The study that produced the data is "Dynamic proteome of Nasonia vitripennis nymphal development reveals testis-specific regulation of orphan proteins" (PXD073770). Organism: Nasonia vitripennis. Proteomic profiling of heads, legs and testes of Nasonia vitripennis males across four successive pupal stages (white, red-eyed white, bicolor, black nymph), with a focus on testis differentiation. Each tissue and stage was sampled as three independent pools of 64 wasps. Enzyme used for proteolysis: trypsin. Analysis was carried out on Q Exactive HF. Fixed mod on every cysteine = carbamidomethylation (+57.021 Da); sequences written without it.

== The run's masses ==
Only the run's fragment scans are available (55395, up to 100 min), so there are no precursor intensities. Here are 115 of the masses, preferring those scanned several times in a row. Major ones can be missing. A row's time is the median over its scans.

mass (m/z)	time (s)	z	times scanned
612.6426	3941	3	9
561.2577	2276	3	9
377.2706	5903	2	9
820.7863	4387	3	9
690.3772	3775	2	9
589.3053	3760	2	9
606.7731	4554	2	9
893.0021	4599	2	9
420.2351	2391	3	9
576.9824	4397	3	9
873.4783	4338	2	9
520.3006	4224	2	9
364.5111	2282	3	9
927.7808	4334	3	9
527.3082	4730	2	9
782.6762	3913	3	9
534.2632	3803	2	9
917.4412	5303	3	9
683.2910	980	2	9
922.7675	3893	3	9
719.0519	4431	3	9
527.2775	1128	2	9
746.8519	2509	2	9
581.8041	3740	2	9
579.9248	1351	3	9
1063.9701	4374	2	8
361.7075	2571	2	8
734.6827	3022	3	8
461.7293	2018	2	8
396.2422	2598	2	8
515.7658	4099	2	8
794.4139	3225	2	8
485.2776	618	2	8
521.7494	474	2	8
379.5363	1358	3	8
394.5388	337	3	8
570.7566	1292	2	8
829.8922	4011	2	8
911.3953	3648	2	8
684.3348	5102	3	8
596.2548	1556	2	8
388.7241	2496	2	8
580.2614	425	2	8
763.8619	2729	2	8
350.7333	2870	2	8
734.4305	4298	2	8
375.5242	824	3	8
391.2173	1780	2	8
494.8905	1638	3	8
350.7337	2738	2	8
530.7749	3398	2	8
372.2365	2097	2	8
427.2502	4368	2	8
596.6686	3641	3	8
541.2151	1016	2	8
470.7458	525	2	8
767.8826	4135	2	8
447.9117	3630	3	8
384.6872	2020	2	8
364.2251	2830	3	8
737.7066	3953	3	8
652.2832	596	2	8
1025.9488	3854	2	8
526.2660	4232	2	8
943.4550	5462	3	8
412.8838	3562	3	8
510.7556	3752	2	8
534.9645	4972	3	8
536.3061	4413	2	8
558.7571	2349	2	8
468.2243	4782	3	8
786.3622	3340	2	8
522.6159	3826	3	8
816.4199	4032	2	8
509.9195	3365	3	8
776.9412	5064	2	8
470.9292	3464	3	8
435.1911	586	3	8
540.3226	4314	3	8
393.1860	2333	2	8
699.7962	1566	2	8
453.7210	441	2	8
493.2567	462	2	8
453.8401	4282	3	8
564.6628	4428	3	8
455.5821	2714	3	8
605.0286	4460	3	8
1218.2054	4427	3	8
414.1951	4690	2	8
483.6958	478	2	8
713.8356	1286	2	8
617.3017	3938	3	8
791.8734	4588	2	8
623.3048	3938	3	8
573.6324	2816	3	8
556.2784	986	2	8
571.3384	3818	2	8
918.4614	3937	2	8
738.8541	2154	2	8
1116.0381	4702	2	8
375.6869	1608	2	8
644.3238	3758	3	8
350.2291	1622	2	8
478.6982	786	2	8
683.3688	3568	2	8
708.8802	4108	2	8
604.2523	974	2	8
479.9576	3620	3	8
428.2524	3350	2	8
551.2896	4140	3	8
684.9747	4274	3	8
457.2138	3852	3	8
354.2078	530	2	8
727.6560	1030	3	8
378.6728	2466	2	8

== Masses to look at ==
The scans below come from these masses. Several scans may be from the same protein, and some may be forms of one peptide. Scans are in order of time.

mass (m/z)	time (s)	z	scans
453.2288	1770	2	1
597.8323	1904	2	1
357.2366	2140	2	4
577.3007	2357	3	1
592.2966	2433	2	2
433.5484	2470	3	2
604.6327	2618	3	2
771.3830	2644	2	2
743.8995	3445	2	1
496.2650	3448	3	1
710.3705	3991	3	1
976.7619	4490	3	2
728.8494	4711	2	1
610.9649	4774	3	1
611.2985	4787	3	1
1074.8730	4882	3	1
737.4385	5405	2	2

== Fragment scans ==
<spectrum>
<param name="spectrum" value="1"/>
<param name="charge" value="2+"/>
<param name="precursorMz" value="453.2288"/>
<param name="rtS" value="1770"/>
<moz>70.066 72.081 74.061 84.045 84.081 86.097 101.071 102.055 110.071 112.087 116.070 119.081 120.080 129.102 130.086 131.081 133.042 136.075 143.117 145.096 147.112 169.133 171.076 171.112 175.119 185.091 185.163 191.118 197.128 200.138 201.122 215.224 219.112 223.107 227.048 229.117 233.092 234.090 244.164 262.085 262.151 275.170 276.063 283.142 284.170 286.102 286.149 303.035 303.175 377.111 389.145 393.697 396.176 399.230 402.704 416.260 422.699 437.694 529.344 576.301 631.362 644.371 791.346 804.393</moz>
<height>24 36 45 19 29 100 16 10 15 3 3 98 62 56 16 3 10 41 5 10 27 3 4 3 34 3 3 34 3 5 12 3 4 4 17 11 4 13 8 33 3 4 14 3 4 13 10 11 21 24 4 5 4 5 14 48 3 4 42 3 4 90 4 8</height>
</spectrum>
Top hit: TCDILQR
ID confidence: 99%
Protein: Succinate dehydrogenase [ubiquinone] flavoprotein subunit, mitochondrial (A0A7M7GB52)
Ion assignments:
74.06	a(1)
84.05	immonium Q-NH3
86.10	immonium L/I
101.07	immonium Q
112.09	immonium R-NH3
133.04	immonium C(cam)
175.12	y(1)
201.12	int. DI-CO
229.12	int. DI
234.09	a(2)
262.09	b(2)
276.06	int. CD
286.15	y(2)-NH3
303.18	y(2)
377.11	b(3)
389.15	int. CDI
393.70	y(6)-H2O 2+
399.23	y(3)-NH3
402.70	y(6) 2+
416.26	y(3)
529.34	y(4)
644.37	y(5)
804.39	y(6)

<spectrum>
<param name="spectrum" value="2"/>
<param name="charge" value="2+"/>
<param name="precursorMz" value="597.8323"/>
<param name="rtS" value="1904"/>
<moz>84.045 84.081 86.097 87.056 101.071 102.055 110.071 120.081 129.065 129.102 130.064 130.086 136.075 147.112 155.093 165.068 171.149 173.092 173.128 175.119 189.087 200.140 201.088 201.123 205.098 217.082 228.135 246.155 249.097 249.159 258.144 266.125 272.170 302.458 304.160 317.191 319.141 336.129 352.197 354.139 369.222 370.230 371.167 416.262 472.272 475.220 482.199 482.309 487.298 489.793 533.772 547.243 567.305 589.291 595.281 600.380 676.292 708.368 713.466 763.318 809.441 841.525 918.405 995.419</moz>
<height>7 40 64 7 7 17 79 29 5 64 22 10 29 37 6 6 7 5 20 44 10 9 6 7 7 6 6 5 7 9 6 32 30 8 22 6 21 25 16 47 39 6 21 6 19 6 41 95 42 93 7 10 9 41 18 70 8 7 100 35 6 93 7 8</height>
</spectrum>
Top hit: SEHQLLAVAAR
ID confidence: 99%
Protein: Trans-1,2-dihydrobenzene-1,2-diol dehydrogenase (100117805, A0A7M7G8Z9)
Ion assignments:
84.05	immonium E-H2O
86.10	immonium L/I
101.07	immonium Q
102.06	immonium E
110.07	immonium H
175.12	y(1)
189.09	a(2)
217.08	b(2)
246.16	y(2)
266.13	int. HQ
317.19	y(3)
336.13	b(3)-H2O
354.14	b(3)
416.26	y(4)
482.20	b(4)
487.30	y(5)
489.79	y(9) 2+
595.28	b(5)
600.38	y(6)
708.37	b(6)
713.47	y(7)
841.53	y(8)
Probable co-eluting peptide: FGNLSEGADER [z=2] - b(2) 205.10, y(2) 304.16, b(3) 319.14, y(5) 547.24, y(6) 676.29, y(7) 763.32

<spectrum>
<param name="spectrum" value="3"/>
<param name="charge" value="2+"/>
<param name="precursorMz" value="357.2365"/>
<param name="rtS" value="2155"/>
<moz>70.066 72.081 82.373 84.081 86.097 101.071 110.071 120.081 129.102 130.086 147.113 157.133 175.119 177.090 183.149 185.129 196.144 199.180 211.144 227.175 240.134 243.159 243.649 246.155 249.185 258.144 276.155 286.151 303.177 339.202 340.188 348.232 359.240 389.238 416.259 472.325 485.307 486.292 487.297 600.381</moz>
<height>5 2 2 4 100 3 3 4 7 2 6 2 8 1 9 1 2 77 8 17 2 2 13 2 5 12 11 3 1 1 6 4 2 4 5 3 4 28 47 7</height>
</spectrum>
Compared with scan 2, the neutral mass is about 481.19 Da lighter. Recurring here: that scan's y(1), y(2), y(4), y(5) and y(6). Moved by the same mass: that scan's b(6) to 227.18 (b(2) here).
Top hit: LLAVAAR
ID confidence: 75%
Close rivals: anything else 25%
Protein: Trans-1,2-dihydrobenzene-1,2-diol dehydrogenase (100117805, A0A7M7G8Z9), if the peptide is right
Ion assignments:
72.08	immonium V
86.10	immonium L/I
157.13	int. LA-CO
175.12	y(1)
185.13	int. LA
199.18	a(2)
227.18	b(2)
246.16	y(2)
348.23	precursor-H2O 2+
416.26	y(4)
487.30	y(5)
600.38	y(6)

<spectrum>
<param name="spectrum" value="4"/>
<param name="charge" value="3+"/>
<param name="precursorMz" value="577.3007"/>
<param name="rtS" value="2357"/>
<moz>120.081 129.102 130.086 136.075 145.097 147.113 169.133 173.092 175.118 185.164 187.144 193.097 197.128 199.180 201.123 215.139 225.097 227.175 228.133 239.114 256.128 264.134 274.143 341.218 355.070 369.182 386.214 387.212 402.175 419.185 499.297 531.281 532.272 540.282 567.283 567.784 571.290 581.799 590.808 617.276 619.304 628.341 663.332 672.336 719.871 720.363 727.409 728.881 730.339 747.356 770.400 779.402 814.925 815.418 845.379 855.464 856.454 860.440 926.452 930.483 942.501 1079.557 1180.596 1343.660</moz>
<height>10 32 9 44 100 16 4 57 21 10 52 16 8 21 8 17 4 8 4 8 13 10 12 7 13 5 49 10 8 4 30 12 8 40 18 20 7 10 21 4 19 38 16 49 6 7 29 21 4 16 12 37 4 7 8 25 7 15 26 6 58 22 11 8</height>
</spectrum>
Top hit: TATIYTHSQVELPNR
ID confidence: 99%
Protein: Trans-1,2-dihydrobenzene-1,2-diol dehydrogenase (100117805, A0A7M7G8Z9)
Ion assignments:
136.08	immonium Y
145.10	a(2)
173.09	b(2)
175.12	y(1)
187.14	int. TI-CO
197.13	int. TI-H2O
215.14	int. TI
225.10	int. HS
228.13	int. QV
239.11	int. TH
256.13	b(3)-H2O
369.18	y(3)-NH3
386.21	y(3)
402.18	int. YTH
499.30	y(4)
531.28	y(9)-H2O 2+
532.27	b(5)-H2O
540.28	y(9) 2+
571.29	precursor-H2O 3+
581.80	y(10)-H2O 2+
590.81	y(10) 2+
628.34	y(5)
663.33	y(11)-H2O 2+
672.34	y(11) 2+
719.87	y(12)-H2O 2+
720.36	y(12)-NH3 2+
727.41	y(6)
728.88	y(12) 2+
770.40	y(13)-H2O 2+
779.40	y(13) 2+
814.93	y(14) 2+
855.46	y(7)
942.50	y(8)
1079.56	y(9)
1180.60	y(10)
1343.66	y(11)

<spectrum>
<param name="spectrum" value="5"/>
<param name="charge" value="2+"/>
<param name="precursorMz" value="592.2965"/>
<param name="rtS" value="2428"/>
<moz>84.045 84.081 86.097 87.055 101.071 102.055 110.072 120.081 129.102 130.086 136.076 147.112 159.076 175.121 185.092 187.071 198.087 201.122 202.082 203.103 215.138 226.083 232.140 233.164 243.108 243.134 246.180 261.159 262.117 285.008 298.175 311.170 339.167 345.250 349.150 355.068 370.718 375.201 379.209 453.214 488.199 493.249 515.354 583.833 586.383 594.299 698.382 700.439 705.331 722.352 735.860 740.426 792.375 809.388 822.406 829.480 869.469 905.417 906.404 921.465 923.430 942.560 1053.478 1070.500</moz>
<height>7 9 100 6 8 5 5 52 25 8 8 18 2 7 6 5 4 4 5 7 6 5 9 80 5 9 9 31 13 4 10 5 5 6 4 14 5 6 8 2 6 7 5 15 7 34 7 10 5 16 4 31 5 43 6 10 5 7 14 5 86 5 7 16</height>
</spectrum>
Top hit: IFNSQTNFGR
ID confidence: 99%
Protein: Up-regulated during skeletal muscle growth protein 5 (100119798, A0A7M7G505)
Ion assignments:
84.05	immonium Q-NH3
86.10	immonium L/I
87.06	immonium N
101.07	immonium Q
120.08	immonium F
175.12	y(1)
202.08	int. NS
232.14	y(2)
233.16	a(2)
261.16	b(2)
262.12	int. FN
349.15	int. FNS
375.20	b(3)
379.21	y(3)
453.21	y(8)-H2O 2+
493.25	y(4)
594.30	y(5)
705.33	y(6)-NH3
722.35	y(6)
809.39	y(7)
905.42	y(8)-H2O
906.40	y(8)-NH3
923.43	y(8)
1053.48	y(9)-NH3
1070.50	y(9)

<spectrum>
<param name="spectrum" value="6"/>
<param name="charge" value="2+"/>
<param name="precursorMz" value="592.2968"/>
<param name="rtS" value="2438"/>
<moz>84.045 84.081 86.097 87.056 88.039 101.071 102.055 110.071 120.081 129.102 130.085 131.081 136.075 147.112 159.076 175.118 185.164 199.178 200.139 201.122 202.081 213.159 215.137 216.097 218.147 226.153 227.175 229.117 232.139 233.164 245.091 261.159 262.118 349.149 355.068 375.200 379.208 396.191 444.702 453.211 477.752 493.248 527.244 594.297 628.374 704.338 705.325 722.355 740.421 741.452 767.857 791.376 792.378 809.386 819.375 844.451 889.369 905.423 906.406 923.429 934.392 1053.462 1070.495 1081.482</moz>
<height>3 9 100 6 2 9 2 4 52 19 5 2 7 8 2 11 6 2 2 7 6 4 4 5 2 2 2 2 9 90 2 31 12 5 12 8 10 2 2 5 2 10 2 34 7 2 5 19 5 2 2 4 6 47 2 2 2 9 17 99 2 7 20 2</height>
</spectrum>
The same precursor as scan 5 and at about the same time. The peaks in common include scan 5's y(2), y(3), y(4), y(5), y(6), y(7), y(8) and y(9).
Top hit: IFNSQTNFGR
ID confidence: 99%
Protein: Up-regulated during skeletal muscle growth protein 5 (100119798, A0A7M7G505)
Ion assignments:
84.05	immonium Q-NH3
86.10	immonium L/I
87.06	immonium N
101.07	immonium Q
120.08	immonium F
175.12	y(1)
202.08	int. NS
216.10	int. SQ
232.14	y(2)
233.16	a(2)
261.16	b(2)
262.12	int. FN
349.15	int. FNS
375.20	b(3)
379.21	y(3)
396.19	y(7)-H2O 2+
453.21	y(8)-H2O 2+
493.25	y(4)
527.24	y(9)-NH3 2+
594.30	y(5)
704.34	y(6)-H2O
705.33	y(6)-NH3
722.36	y(6)
791.38	y(7)-H2O
809.39	y(7)
905.42	y(8)-H2O
906.41	y(8)-NH3
923.43	y(8)
1053.46	y(9)-NH3
1070.50	y(9)

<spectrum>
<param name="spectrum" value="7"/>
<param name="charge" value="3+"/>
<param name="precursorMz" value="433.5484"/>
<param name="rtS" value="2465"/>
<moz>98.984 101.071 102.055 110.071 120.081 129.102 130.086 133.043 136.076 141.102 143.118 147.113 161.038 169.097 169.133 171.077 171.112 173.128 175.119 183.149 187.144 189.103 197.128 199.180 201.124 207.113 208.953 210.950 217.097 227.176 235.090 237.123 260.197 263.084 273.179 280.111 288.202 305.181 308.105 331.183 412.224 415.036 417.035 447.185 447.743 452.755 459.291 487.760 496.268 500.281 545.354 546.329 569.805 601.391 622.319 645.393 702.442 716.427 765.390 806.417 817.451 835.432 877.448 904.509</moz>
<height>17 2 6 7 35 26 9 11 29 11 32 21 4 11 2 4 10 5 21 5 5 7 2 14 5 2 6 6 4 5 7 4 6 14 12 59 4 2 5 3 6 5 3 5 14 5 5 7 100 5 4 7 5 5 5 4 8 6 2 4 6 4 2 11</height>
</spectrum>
Top hit: CFPAYDTLRR
ID confidence: 99%
Protein: Trans-1,2-dihydrobenzene-1,2-diol dehydrogenase (100117805, A0A7M7G8Z9)
Ion assignments:
120.08	immonium F
133.04	a(1)
136.08	immonium Y
141.10	int. PA-CO
169.10	int. PA
175.12	y(1)
273.18	y(4) 2+
280.11	a(2)
308.11	b(2)
331.18	y(8) 3+
412.22	y(6) 2+
447.19	int. PAYD
447.74	y(7) 2+
487.76	y(8)-NH3 2+
496.27	y(8) 2+
545.35	y(4)
569.81	y(9) 2+
806.42	y(6)-NH3
877.45	y(7)-NH3
Probable co-eluting peptide: GLLLSTAVSPSKK [z=3] - y(1) 147.11, b(2) 171.11, y(4) 459.29, y(6) 645.39, y(7) 716.43, y(9) 904.51

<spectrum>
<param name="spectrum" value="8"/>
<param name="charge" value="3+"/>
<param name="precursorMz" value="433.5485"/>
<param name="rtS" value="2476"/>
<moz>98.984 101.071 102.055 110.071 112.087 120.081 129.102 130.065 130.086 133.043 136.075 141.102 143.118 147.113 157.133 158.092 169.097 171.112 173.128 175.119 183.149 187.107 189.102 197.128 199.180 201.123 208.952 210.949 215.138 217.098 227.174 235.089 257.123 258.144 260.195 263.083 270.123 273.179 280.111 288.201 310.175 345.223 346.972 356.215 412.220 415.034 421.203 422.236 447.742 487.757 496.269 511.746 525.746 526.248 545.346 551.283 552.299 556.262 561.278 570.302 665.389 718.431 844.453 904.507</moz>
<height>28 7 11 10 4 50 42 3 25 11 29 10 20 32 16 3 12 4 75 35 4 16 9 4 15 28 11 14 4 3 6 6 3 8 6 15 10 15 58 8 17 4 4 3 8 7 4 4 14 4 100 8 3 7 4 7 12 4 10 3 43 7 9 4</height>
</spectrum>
Same precursor as scan 7 and at about the same time. The peaks in common include scan 7's y(1), y(4), y(4) 2+, y(6) 2+, y(7) 2+ and y(8) 2+.
Top hit: CFPAYDTLRR
ID confidence: 98%
Protein: Trans-1,2-dihydrobenzene-1,2-diol dehydrogenase (100117805, A0A7M7G8Z9)
Ion assignments:
112.09	immonium R-NH3
120.08	immonium F
133.04	a(1)
136.08	immonium Y
158.09	y(1)-NH3
175.12	y(1)
273.18	y(4) 2+
280.11	a(2)
412.22	y(6) 2+
447.74	y(7) 2+
487.76	y(8)-NH3 2+
496.27	y(8) 2+
545.35	y(4)

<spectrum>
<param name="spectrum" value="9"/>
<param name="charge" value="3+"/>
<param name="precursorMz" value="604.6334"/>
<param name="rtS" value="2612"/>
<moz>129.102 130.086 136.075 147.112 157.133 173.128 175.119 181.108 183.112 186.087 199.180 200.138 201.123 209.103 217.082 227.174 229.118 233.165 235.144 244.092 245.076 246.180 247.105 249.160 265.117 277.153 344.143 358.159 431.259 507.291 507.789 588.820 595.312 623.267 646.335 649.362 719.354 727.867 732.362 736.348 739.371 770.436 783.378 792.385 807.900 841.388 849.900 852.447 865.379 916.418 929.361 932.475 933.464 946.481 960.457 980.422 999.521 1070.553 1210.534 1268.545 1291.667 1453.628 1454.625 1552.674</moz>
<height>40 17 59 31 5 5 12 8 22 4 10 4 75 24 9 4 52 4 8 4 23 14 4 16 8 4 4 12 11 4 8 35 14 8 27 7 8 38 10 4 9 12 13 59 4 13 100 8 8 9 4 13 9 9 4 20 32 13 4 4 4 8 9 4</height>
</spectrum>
Top hit: IDEYDYSRPIEGQVK
ID confidence: 99%
Protein: Succinate dehydrogenase [ubiquinone] flavoprotein subunit, mitochondrial (A0A7M7GB52)
Ion assignments:
129.10	y(1)-H2O
130.09	y(1)-NH3
136.08	immonium Y
147.11	y(1)
186.09	int. GQ
201.12	a(2)
217.08	int. DE-CO
229.12	b(2)
245.08	int. DE
246.18	y(2)
358.16	b(3)
431.26	y(4)
507.29	y(9) 2+
588.82	y(10) 2+
646.34	y(11) 2+
719.35	y(12)-NH3 2+
727.87	y(12) 2+
770.44	y(7)
783.38	y(13)-H2O 2+
792.39	y(13) 2+
841.39	y(14)-NH3 2+
849.90	y(14) 2+
1291.67	y(11)

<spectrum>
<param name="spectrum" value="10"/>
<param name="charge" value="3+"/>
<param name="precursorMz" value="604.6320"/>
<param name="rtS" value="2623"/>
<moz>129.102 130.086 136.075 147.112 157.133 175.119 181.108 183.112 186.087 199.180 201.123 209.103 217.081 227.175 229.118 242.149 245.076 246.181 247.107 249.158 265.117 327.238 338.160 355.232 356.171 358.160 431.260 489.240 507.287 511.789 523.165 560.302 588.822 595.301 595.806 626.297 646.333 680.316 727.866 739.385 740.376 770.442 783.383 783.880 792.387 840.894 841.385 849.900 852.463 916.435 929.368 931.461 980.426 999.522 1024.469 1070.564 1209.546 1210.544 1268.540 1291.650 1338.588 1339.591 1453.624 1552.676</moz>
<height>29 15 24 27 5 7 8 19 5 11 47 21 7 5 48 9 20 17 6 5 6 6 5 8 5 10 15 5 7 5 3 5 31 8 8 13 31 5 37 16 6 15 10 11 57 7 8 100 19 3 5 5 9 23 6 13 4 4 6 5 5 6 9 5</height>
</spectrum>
Same precursor as scan 9 and at about the same time. Shared peaks include scan 9's y(7), y(9) 2+, y(10) 2+, y(11), y(11) 2+, y(12) 2+, y(13) 2+ and y(14) 2+.
Top hit: IDEYDYSRPIEGQVK
ID confidence: 99%
Protein: Succinate dehydrogenase [ubiquinone] flavoprotein subunit, mitochondrial (A0A7M7GB52)
Ion assignments:
129.10	y(1)-H2O
130.09	y(1)-NH3
136.08	immonium Y
147.11	y(1)
186.09	int. GQ
201.12	a(2)
217.08	int. DE-CO
229.12	b(2)
245.08	int. DE
246.18	y(2)
358.16	b(3)
431.26	y(4)
507.29	y(9) 2+
523.17	int. DEYD
560.30	y(5)
588.82	y(10) 2+
646.33	y(11) 2+
727.87	y(12) 2+
770.44	y(7)
783.38	y(13)-H2O 2+
783.88	y(13)-NH3 2+
792.39	y(13) 2+
840.89	y(14)-H2O 2+
841.39	y(14)-NH3 2+
849.90	y(14) 2+
1291.65	y(11)

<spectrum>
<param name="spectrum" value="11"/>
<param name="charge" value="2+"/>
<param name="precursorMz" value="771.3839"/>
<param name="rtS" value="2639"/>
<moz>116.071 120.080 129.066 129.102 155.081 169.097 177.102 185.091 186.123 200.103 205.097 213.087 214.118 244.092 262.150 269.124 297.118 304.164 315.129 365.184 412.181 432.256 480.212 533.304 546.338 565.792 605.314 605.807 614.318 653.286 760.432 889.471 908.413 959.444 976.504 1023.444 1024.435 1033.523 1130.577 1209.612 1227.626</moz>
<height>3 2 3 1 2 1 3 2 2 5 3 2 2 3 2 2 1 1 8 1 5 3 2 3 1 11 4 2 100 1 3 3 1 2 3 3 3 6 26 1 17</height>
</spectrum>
Top hit: AGADPPGSENLTGLSR
ID confidence: 99%
Protein: Up-regulated during skeletal muscle growth protein 5 (100119798, A0A7M7G505)
Ion assignments:
129.07	b(2)
155.08	int. PG
185.09	int. DP-CO
200.10	b(3)
213.09	int. DP
244.09	int. EN
262.15	y(2)
297.12	b(4)-H2O
315.13	b(4)
412.18	b(5)
432.26	y(4)
533.30	y(5)
565.79	y(11) 2+
605.31	y(12)-H2O 2+
605.81	y(12)-NH3 2+
614.32	y(12) 2+
653.29	b(8)
760.43	y(7)
889.47	y(8)
976.50	y(9)
1033.52	y(10)
1130.58	y(11)
1209.61	y(12)-H2O
1227.63	y(12)
Probable co-eluting peptide: GFVNVDTNNVDAM(+15.99)K [z=2] - b(2) 205.10, b(3) 304.16, y(3) 365.18, y(4) 480.21, y(8) 908.41, y(9) 1023.44

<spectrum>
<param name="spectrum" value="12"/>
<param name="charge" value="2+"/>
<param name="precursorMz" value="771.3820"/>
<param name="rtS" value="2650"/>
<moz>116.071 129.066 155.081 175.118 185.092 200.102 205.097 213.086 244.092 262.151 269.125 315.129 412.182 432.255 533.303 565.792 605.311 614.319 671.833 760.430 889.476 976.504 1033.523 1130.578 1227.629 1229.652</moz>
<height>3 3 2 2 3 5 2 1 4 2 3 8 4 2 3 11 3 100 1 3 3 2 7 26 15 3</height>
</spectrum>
The same precursor as scan 11 and at about the same time. The peaks in common include that scan's y(7), y(8), y(9), y(10), y(11), y(11) 2+, y(12) and y(12) 2+.
Top hit: AGADPPGSENLTGLSR
ID confidence: 99%
Protein: Up-regulated during skeletal muscle growth protein 5 (100119798, A0A7M7G505)
Ion assignments:
129.07	b(2)
155.08	int. PG
175.12	y(1)
185.09	int. DP-CO
200.10	b(3)
213.09	int. DP
244.09	int. EN
262.15	y(2)
315.13	b(4)
412.18	b(5)
432.26	y(4)
533.30	y(5)
565.79	y(11) 2+
605.31	y(12)-H2O 2+
614.32	y(12) 2+
671.83	y(13) 2+
760.43	y(7)
889.48	y(8)
976.50	y(9)
1033.52	y(10)
1130.58	y(11)
1227.63	y(12)

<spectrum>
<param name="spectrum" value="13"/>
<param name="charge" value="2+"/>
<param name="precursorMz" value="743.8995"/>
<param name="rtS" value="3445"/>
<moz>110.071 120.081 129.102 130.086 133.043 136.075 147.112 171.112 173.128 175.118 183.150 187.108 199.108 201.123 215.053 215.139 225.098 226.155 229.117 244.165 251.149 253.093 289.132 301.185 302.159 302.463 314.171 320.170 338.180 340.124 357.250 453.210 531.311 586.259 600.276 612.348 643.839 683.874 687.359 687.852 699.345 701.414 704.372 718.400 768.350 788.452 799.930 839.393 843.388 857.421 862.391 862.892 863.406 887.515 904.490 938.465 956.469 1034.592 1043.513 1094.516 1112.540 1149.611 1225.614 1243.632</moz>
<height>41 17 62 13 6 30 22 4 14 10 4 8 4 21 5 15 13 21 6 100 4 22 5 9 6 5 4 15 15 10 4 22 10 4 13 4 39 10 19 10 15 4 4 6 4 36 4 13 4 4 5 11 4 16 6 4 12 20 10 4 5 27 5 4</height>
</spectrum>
Top hit: ISHDFVSAVSSLPK
ID confidence: 99%
Protein: Trans-1,2-dihydrobenzene-1,2-diol dehydrogenase (100117805, A0A7M7G8Z9)
Ion assignments:
110.07	immonium H
120.08	immonium F
129.10	y(1)-H2O
130.09	y(1)-NH3
147.11	y(1)
171.11	int. AV
173.13	a(2)
187.11	int. VS
201.12	b(2)
225.10	int. SH
226.16	y(2)-H2O
244.17	y(2)
253.09	int. HD
320.17	b(3)-H2O
338.18	b(3)
340.12	int. SHD
357.25	y(3)
453.21	b(4)
531.31	y(5)
600.28	b(5)
643.84	y(12) 2+
687.36	y(13) 2+
699.35	b(6)
701.41	y(7)
788.45	y(8)
839.39	b(8)-H2O
857.42	b(8)
887.52	y(9)
938.47	b(9)-H2O
956.47	b(9)
1034.59	y(10)
1043.51	b(10)
1112.54	b(11)-H2O
1149.61	y(11)
1225.61	b(12)-H2O
1243.63	b(12)

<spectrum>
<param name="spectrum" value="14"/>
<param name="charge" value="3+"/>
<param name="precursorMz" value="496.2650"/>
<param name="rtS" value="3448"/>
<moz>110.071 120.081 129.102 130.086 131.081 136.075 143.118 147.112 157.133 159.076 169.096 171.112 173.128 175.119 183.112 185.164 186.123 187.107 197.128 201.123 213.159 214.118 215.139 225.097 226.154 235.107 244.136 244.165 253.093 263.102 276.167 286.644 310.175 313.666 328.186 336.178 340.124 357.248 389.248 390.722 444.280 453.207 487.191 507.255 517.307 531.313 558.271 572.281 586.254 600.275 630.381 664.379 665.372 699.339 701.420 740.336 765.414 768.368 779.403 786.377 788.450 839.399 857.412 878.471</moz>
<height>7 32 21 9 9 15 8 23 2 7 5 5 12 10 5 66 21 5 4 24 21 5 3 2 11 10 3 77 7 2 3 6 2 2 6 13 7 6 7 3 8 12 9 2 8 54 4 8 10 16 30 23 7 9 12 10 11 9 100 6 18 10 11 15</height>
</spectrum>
The same neutral mass as scan 13, at another charge and at about the same time. Shared peaks include scan 13's b(6), b(8), y(1), y(2), y(3), y(5), y(7) and y(8).
Top hit: ISHDFVSAVSSLPK
ID confidence: 90%
Protein: Trans-1,2-dihydrobenzene-1,2-diol dehydrogenase (100117805, A0A7M7G8Z9)
Ion assignments:
110.07	immonium H
120.08	immonium F
129.10	y(1)-H2O
130.09	y(1)-NH3
131.08	int. SA-CO
143.12	int. AV-CO
147.11	y(1)
159.08	int. SA
169.10	int. VS-H2O
171.11	int. AV
173.13	a(2)
183.11	b(2)-H2O
187.11	int. VS
201.12	b(2)
225.10	int. SH
226.15	y(2)-H2O
235.11	int. DF-CO
244.17	y(2)
253.09	int. HD
263.10	int. DF
340.12	int. SHD
357.25	y(3)
444.28	y(4)
453.21	b(4)
487.19	int. SHDF
531.31	y(5)
572.28	a(5)
600.28	b(5)
630.38	y(6)
699.34	b(6)
701.42	y(7)
768.37	b(7)-H2O
786.38	b(7)
788.45	y(8)
839.40	b(8)-H2O
857.41	b(8)

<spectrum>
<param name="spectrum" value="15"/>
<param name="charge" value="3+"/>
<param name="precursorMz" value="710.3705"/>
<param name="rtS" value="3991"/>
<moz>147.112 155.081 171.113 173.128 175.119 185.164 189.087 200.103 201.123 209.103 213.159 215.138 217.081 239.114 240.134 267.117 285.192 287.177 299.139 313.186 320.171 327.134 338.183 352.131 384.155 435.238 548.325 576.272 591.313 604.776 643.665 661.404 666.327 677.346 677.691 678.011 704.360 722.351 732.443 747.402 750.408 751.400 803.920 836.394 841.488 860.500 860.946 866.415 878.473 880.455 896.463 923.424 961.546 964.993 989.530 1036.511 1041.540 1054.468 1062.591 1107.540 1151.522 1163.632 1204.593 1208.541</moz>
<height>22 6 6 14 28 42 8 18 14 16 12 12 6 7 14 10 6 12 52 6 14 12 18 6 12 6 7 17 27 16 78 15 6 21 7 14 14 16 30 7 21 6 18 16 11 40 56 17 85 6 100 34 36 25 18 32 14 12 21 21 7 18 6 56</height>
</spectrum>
Top hit: VTHANSIYIAEIEDELRR
ID confidence: 90%
Protein: Trans-1,2-dihydrobenzene-1,2-diol dehydrogenase (100117805, A0A7M7G8Z9)
Ion assignments:
173.13	a(2)
175.12	y(1)
201.12	b(2)
287.18	y(4) 2+
320.17	b(3)-H2O
338.18	b(3)
643.67	y(16) 3+
677.35	y(17) 3+
704.36	precursor-H2O 3+
751.40	y(12)-H2O 2+
803.92	y(13) 2+
860.95	y(14) 2+
896.46	y(15) 2+
964.99	y(16) 2+
1041.54	y(8)-H2O

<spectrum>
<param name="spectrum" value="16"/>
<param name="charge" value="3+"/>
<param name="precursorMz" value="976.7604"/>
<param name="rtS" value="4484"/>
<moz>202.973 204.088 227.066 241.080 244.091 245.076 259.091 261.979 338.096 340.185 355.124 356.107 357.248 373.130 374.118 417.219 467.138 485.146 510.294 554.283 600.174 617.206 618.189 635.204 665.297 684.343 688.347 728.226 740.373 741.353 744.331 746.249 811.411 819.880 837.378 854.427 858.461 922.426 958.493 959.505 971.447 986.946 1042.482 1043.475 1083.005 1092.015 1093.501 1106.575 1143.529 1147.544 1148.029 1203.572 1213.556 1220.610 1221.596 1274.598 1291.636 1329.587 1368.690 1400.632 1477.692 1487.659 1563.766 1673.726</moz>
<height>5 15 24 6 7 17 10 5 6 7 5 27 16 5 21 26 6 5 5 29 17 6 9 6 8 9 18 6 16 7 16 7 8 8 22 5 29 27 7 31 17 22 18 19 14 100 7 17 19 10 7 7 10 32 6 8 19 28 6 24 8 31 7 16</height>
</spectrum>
Top hit: EDEEDQPIEGLWSAGETACASVHGANR
ID confidence: 99%
Protein: Succinate dehydrogenase [ubiquinone] flavoprotein subunit, mitochondrial (A0A7M7GB52)
Ion assignments:
227.07	b(2)-H2O
241.08	int. EE-H2O
244.09	int. DQ
245.08	b(2)
259.09	int. EE
340.19	int. PIE
356.11	b(3)-H2O
374.12	b(3)
417.22	y(4)
485.15	b(4)-H2O
510.29	int. PIEGL
554.28	y(5)
600.17	b(5)-H2O
618.19	b(5)
665.30	y(13) 2+
728.23	b(6)-H2O
740.37	y(7)
744.33	y(15) 2+
746.25	b(6)
811.41	y(8)
837.38	y(16) 2+
922.43	y(18) 2+
971.45	y(9)
986.95	y(19) 2+
1042.48	y(10)
1043.48	y(20) 2+
1083.01	y(21)-H2O 2+
1092.02	y(21) 2+
1143.53	y(11)
1147.54	y(22)-NH3 2+
1213.56	y(23) 2+
1329.59	y(13)
1400.63	y(14)
1487.66	y(15)
1673.73	y(16)

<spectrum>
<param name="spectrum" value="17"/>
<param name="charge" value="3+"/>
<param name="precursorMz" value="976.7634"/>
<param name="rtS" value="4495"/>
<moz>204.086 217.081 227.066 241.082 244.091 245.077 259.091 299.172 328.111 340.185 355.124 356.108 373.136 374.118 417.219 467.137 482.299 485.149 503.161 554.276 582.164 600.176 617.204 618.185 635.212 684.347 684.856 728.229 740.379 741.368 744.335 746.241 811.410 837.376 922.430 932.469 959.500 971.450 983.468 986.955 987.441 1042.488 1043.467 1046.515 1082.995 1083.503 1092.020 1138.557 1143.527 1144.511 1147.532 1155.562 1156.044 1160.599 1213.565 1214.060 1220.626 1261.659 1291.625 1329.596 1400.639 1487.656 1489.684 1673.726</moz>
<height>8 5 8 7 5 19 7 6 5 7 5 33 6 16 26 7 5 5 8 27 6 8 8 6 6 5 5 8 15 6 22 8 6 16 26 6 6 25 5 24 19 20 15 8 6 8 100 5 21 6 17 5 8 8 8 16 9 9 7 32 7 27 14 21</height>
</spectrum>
Same precursor as scan 16 and at about the same time. Shared peaks include scan 16's y(15), y(15) 2+, y(16), y(16) 2+, y(18) 2+, y(19) 2+, y(21) 2+ and y(23) 2+.
Top hit: EDEEDQPIEGLWSAGETACASVHGANR
ID confidence: 99%
Protein: Succinate dehydrogenase [ubiquinone] flavoprotein subunit, mitochondrial (A0A7M7GB52)
Ion assignments:
217.08	a(2)
227.07	b(2)-H2O
241.08	int. EE-H2O
244.09	int. DQ
245.08	b(2)
259.09	int. EE
340.19	int. PIE
355.12	int. EDQ-H2O
356.11	b(3)-H2O
373.14	int. EDQ
374.12	b(3)
417.22	y(4)
485.15	b(4)-H2O
503.16	b(4)
554.28	y(5)
600.18	b(5)-H2O
618.19	b(5)
728.23	b(6)-H2O
740.38	y(7)
744.34	y(15) 2+
746.24	b(6)
811.41	y(8)
837.38	y(16) 2+
922.43	y(18) 2+
971.45	y(9)
986.96	y(19) 2+
1042.49	y(10)
1083.00	y(21)-H2O 2+
1083.50	y(21)-NH3 2+
1092.02	y(21) 2+
1143.53	y(11)
1147.53	y(22)-NH3 2+
1156.04	y(22) 2+
1213.57	y(23) 2+
1214.06	y(23) 2+ 13C
1329.60	y(13)
1400.64	y(14)
1487.66	y(15)
1673.73	y(16)

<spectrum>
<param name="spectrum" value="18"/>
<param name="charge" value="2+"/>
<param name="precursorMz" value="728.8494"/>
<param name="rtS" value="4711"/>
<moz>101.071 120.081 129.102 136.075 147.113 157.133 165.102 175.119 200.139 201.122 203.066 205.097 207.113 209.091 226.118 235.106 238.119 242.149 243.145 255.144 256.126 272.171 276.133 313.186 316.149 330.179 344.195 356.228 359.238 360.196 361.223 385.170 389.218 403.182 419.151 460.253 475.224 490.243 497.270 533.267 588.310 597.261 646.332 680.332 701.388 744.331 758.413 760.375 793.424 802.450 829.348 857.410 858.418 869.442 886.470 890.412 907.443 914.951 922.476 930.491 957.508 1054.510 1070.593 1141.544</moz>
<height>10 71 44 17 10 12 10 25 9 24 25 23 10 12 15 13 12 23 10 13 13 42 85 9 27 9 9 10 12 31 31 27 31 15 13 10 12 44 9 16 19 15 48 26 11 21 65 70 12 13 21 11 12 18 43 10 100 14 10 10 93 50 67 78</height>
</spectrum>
Top hit: no reliable match

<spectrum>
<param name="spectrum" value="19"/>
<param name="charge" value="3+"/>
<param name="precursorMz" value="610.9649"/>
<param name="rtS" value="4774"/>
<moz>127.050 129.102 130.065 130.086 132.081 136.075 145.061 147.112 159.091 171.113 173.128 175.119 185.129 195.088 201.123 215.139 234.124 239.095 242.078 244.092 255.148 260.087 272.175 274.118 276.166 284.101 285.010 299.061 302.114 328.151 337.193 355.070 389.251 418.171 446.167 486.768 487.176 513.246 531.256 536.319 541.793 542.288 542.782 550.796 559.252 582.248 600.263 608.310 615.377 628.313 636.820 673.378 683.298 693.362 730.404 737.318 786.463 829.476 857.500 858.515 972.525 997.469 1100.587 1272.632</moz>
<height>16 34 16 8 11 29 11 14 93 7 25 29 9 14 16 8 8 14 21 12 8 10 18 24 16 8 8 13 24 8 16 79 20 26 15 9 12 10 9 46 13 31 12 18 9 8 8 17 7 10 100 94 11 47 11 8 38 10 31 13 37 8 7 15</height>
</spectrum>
Top hit: GSDWLGDQDAIHFLTR
ID confidence: 99%
Protein: Succinate dehydrogenase [ubiquinone] flavoprotein subunit, mitochondrial (A0A7M7GB52)
Ion assignments:
127.05	b(2)-H2O
145.06	b(2)
159.09	immonium W
171.11	int. LG
175.12	y(1)
185.13	int. AI
215.14	int. LT
242.08	b(3)-H2O
244.09	int. DQ
260.09	b(3)
274.12	int. DW-CO
276.17	y(2)
302.11	int. DW
337.19	y(5) 2+
389.25	y(3)
418.17	a(4)
446.17	b(4)
486.77	y(8) 2+
531.26	a(5)
536.32	y(4)
541.79	y(9)-H2O 2+
542.29	y(9)-NH3 2+
550.80	y(9) 2+
559.25	b(5)
608.31	y(10) 2+
628.31	y(11)-NH3 2+
636.82	y(11) 2+
673.38	y(5)
693.36	y(12) 2+
786.46	y(6)
857.50	y(7)
972.53	y(8)
1100.59	y(9)
1272.63	y(11)

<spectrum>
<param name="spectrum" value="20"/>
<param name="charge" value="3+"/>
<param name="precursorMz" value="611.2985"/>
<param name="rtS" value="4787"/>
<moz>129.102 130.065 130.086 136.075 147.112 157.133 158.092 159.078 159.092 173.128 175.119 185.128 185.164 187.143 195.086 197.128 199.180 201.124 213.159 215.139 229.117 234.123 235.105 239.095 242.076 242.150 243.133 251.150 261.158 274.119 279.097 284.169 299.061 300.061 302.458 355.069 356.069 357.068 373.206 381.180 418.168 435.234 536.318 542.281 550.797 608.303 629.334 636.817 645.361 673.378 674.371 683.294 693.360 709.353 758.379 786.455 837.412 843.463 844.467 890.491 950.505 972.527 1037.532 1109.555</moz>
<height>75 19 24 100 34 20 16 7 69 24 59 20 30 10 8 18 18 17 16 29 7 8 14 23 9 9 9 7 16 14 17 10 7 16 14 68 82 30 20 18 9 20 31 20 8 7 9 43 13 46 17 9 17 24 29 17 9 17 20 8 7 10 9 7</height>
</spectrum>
Top hit: GSDWLGDQDAIHFLTR via the M+1 peak
ID confidence: 99%
Protein: Succinate dehydrogenase [ubiquinone] flavoprotein subunit, mitochondrial (A0A7M7GB52)
Ion assignments:
158.09	y(1)-NH3
159.09	immonium W
175.12	y(1)
242.08	b(3)-H2O
536.32	y(4)
542.28	y(9)-NH3 2+
550.80	y(9) 2+
608.30	y(10) 2+
636.82	y(11) 2+
673.38	y(5)
693.36	y(12) 2+
786.46	y(6)
972.53	y(8)

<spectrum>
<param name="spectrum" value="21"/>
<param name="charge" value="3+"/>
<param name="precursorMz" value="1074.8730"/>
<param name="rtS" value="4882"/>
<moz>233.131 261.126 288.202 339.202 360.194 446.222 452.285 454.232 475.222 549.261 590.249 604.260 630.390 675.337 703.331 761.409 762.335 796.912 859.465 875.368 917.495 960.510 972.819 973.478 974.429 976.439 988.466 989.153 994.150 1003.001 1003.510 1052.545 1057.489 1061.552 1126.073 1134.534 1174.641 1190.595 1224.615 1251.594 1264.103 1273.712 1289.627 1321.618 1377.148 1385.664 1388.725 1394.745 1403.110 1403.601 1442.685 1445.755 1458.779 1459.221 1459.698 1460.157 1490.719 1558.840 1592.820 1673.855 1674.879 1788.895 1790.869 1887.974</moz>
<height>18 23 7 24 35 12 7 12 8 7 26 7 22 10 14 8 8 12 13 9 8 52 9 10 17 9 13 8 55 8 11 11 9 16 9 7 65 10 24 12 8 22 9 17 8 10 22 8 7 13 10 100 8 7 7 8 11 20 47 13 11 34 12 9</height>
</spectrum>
Top hit: AGLPLQDM(+15.99)EFVQFHPTGIYGSGVLVTEGSR via the M+1 peak
ID confidence: 99%
Protein: Succinate dehydrogenase [ubiquinone] flavoprotein subunit, mitochondrial (A0A7M7GB52)
Ion assignments:
339.20	b(4)
452.29	b(5)
549.26	y(5)
761.41	y(7)
796.91	y(16) 2+
917.50	y(9)
994.15	y(27) 3+
1003.00	y(19) 2+
1003.51	y(19) 2+ 13C
1052.55	y(20) 2+
1061.55	y(11)
1126.07	y(21) 2+
1190.60	y(22) 2+
1224.62	y(12)
1264.10	y(23) 2+
1289.63	y(24)-CH4SO 2+
1321.62	y(24) 2+
1377.15	y(25)-NH3 2+
1385.66	y(25) 2+
1490.72	y(27) 2+
1592.82	y(16)

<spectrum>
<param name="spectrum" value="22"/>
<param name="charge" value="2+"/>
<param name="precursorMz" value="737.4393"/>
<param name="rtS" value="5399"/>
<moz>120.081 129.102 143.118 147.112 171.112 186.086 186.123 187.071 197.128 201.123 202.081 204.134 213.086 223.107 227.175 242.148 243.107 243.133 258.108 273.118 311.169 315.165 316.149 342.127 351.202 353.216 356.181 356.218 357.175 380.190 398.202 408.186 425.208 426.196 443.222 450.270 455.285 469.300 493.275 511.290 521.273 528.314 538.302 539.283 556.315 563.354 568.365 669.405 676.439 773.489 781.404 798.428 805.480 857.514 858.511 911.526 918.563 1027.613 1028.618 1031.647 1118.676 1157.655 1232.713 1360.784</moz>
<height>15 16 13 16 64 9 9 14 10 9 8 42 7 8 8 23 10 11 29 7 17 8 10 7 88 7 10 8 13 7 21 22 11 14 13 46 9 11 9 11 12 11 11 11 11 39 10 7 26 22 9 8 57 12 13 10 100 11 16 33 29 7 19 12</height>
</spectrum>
Top hit: LGANSLLEILVFGK
ID confidence: 99%
Protein: Succinate dehydrogenase [ubiquinone] flavoprotein subunit, mitochondrial (A0A7M7GB52)
Ion assignments:
120.08	immonium F
129.10	y(1)-H2O
143.12	a(2)
147.11	y(1)
171.11	b(2)
186.09	int. AN
186.12	y(2)-H2O
201.12	int. SL
202.08	int. NS
204.13	y(2)
227.18	int. LL
242.15	b(3)
243.11	int. GAN
243.13	int. LE
273.12	int. ANS
315.17	int. NSL
351.20	y(3)
356.22	int. LLE
425.21	b(5)-H2O
426.20	b(5)-NH3
443.22	b(5)
450.27	y(4)
455.29	int. EILV
469.30	int. LLEI
528.31	a(6)
538.30	b(6)-H2O
539.28	b(6)-NH3
556.32	b(6)
563.35	y(5)
676.44	y(6)
781.40	b(8)-NH3
798.43	b(8)
805.48	y(7)
911.53	b(9)
918.56	y(8)
1031.65	y(9)
1118.68	y(10)
1232.71	y(11)
1360.78	y(13)

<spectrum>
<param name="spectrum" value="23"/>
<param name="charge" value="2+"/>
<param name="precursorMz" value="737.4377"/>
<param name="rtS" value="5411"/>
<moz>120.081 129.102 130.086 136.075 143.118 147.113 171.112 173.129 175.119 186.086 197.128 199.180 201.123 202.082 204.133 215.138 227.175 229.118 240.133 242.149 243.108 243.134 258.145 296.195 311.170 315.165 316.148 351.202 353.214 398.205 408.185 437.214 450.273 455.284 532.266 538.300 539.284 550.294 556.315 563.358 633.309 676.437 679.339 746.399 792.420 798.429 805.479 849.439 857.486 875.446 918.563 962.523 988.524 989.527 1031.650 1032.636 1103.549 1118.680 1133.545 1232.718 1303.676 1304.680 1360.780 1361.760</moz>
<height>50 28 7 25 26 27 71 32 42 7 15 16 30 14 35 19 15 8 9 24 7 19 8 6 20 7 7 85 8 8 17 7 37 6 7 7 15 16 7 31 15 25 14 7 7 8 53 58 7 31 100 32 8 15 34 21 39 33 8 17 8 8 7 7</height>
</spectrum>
The same precursor as scan 22 and at about the same time. Shared peaks include that scan's y(5), y(6), y(7), y(8), y(9), y(10), y(11) and y(13).
Top hit: LGANSLLEILVFGK
ID confidence: 99%
Protein: Succinate dehydrogenase [ubiquinone] flavoprotein subunit, mitochondrial (A0A7M7GB52)
Ion assignments:
120.08	immonium F
129.10	y(1)-H2O
130.09	y(1)-NH3
143.12	a(2)
147.11	y(1)
171.11	b(2)
173.13	int. SL-CO
186.09	int. AN
199.18	int. LL-CO
201.12	int. SL
202.08	int. NS
204.13	y(2)
215.14	int. LE-CO
227.18	int. LL
242.15	b(3)
243.11	int. GAN
243.13	int. LE
315.17	int. NSL
351.20	y(3)
450.27	y(4)
455.28	int. EILV
538.30	b(6)-H2O
539.28	b(6)-NH3
563.36	y(5)
676.44	y(6)
798.43	b(8)
805.48	y(7)
918.56	y(8)
1031.65	y(9)
1118.68	y(10)
1232.72	y(11)
1360.78	y(13)

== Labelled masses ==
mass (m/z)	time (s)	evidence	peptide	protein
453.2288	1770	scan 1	TCDILQR	Succinate dehydrogenase [ubiquinone] flavoprotein subunit, mitochondrial (A0A7M7GB52)
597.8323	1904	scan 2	SEHQLLAVAAR	Trans-1,2-dihydrobenzene-1,2-diol dehydrogenase (A0A7M7G8Z9)
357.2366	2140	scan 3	LLAVAAR (uncertain)	Trans-1,2-dihydrobenzene-1,2-diol dehydrogenase (A0A7M7G8Z9), if the peptide is right
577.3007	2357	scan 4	TATIYTHSQVELPNR	Trans-1,2-dihydrobenzene-1,2-diol dehydrogenase (A0A7M7G8Z9)
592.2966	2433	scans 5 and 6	IFNSQTNFGR	Up-regulated during skeletal muscle growth protein 5 (A0A7M7G505)
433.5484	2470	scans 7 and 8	CFPAYDTLRR	Trans-1,2-dihydrobenzene-1,2-diol dehydrogenase (A0A7M7G8Z9)
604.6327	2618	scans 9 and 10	IDEYDYSRPIEGQVK	Succinate dehydrogenase [ubiquinone] flavoprotein subunit, mitochondrial (A0A7M7GB52)
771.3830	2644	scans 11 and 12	AGADPPGSENLTGLSR	Up-regulated during skeletal muscle growth protein 5 (A0A7M7G505)
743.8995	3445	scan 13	ISHDFVSAVSSLPK	Trans-1,2-dihydrobenzene-1,2-diol dehydrogenase (A0A7M7G8Z9)
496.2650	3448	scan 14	ISHDFVSAVSSLPK	Trans-1,2-dihydrobenzene-1,2-diol dehydrogenase (A0A7M7G8Z9)
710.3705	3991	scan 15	VTHANSIYIAEIEDELRR	Trans-1,2-dihydrobenzene-1,2-diol dehydrogenase (A0A7M7G8Z9)
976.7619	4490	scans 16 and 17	EDEEDQPIEGLWSAGETACASVHGANR	Succinate dehydrogenase [ubiquinone] flavoprotein subunit, mitochondrial (A0A7M7GB52)
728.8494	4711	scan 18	not assigned	-
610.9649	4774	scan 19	GSDWLGDQDAIHFLTR	Succinate dehydrogenase [ubiquinone] flavoprotein subunit, mitochondrial (A0A7M7GB52)
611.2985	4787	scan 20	GSDWLGDQDAIHFLTR via the M+1 peak	Succinate dehydrogenase [ubiquinone] flavoprotein subunit, mitochondrial (A0A7M7GB52)
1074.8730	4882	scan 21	AGLPLQDM(+15.99)EFVQFHPTGIYGSGVLVTEGSR via the M+1 peak	Succinate dehydrogenase [ubiquinone] flavoprotein subunit, mitochondrial (A0A7M7GB52)
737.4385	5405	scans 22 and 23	LGANSLLEILVFGK	Succinate dehydrogenase [ubiquinone] flavoprotein subunit, mitochondrial (A0A7M7GB52)

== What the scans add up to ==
- Scans 1, 9, 10, 16, 17, 19, 20, 21, 22 and 23: 6 peptides of Succinate dehydrogenase [ubiquinone] flavoprotein subunit, mitochondrial (A0A7M7GB52). These scans cover residues 122-137, 276-305, 418-458, 521-527 and 595-609 of its 657 residues.
- Scans 2, 4, 7, 8, 13, 14 and 15: 5 peptides of Trans-1,2-dihydrobenzene-1,2-diol dehydrogenase (100117805, A0A7M7G8Z9). These scans cover residues 13-37, 128-137, 224-238 and 306-323 of its 333 residues. Scan 3 may belong here too.
- Scans 5, 6, 11 and 12: 2 peptides of Up-regulated during skeletal muscle growth protein 5 (100119798, A0A7M7G505). These scans cover residues 2-27 of its 54 residues.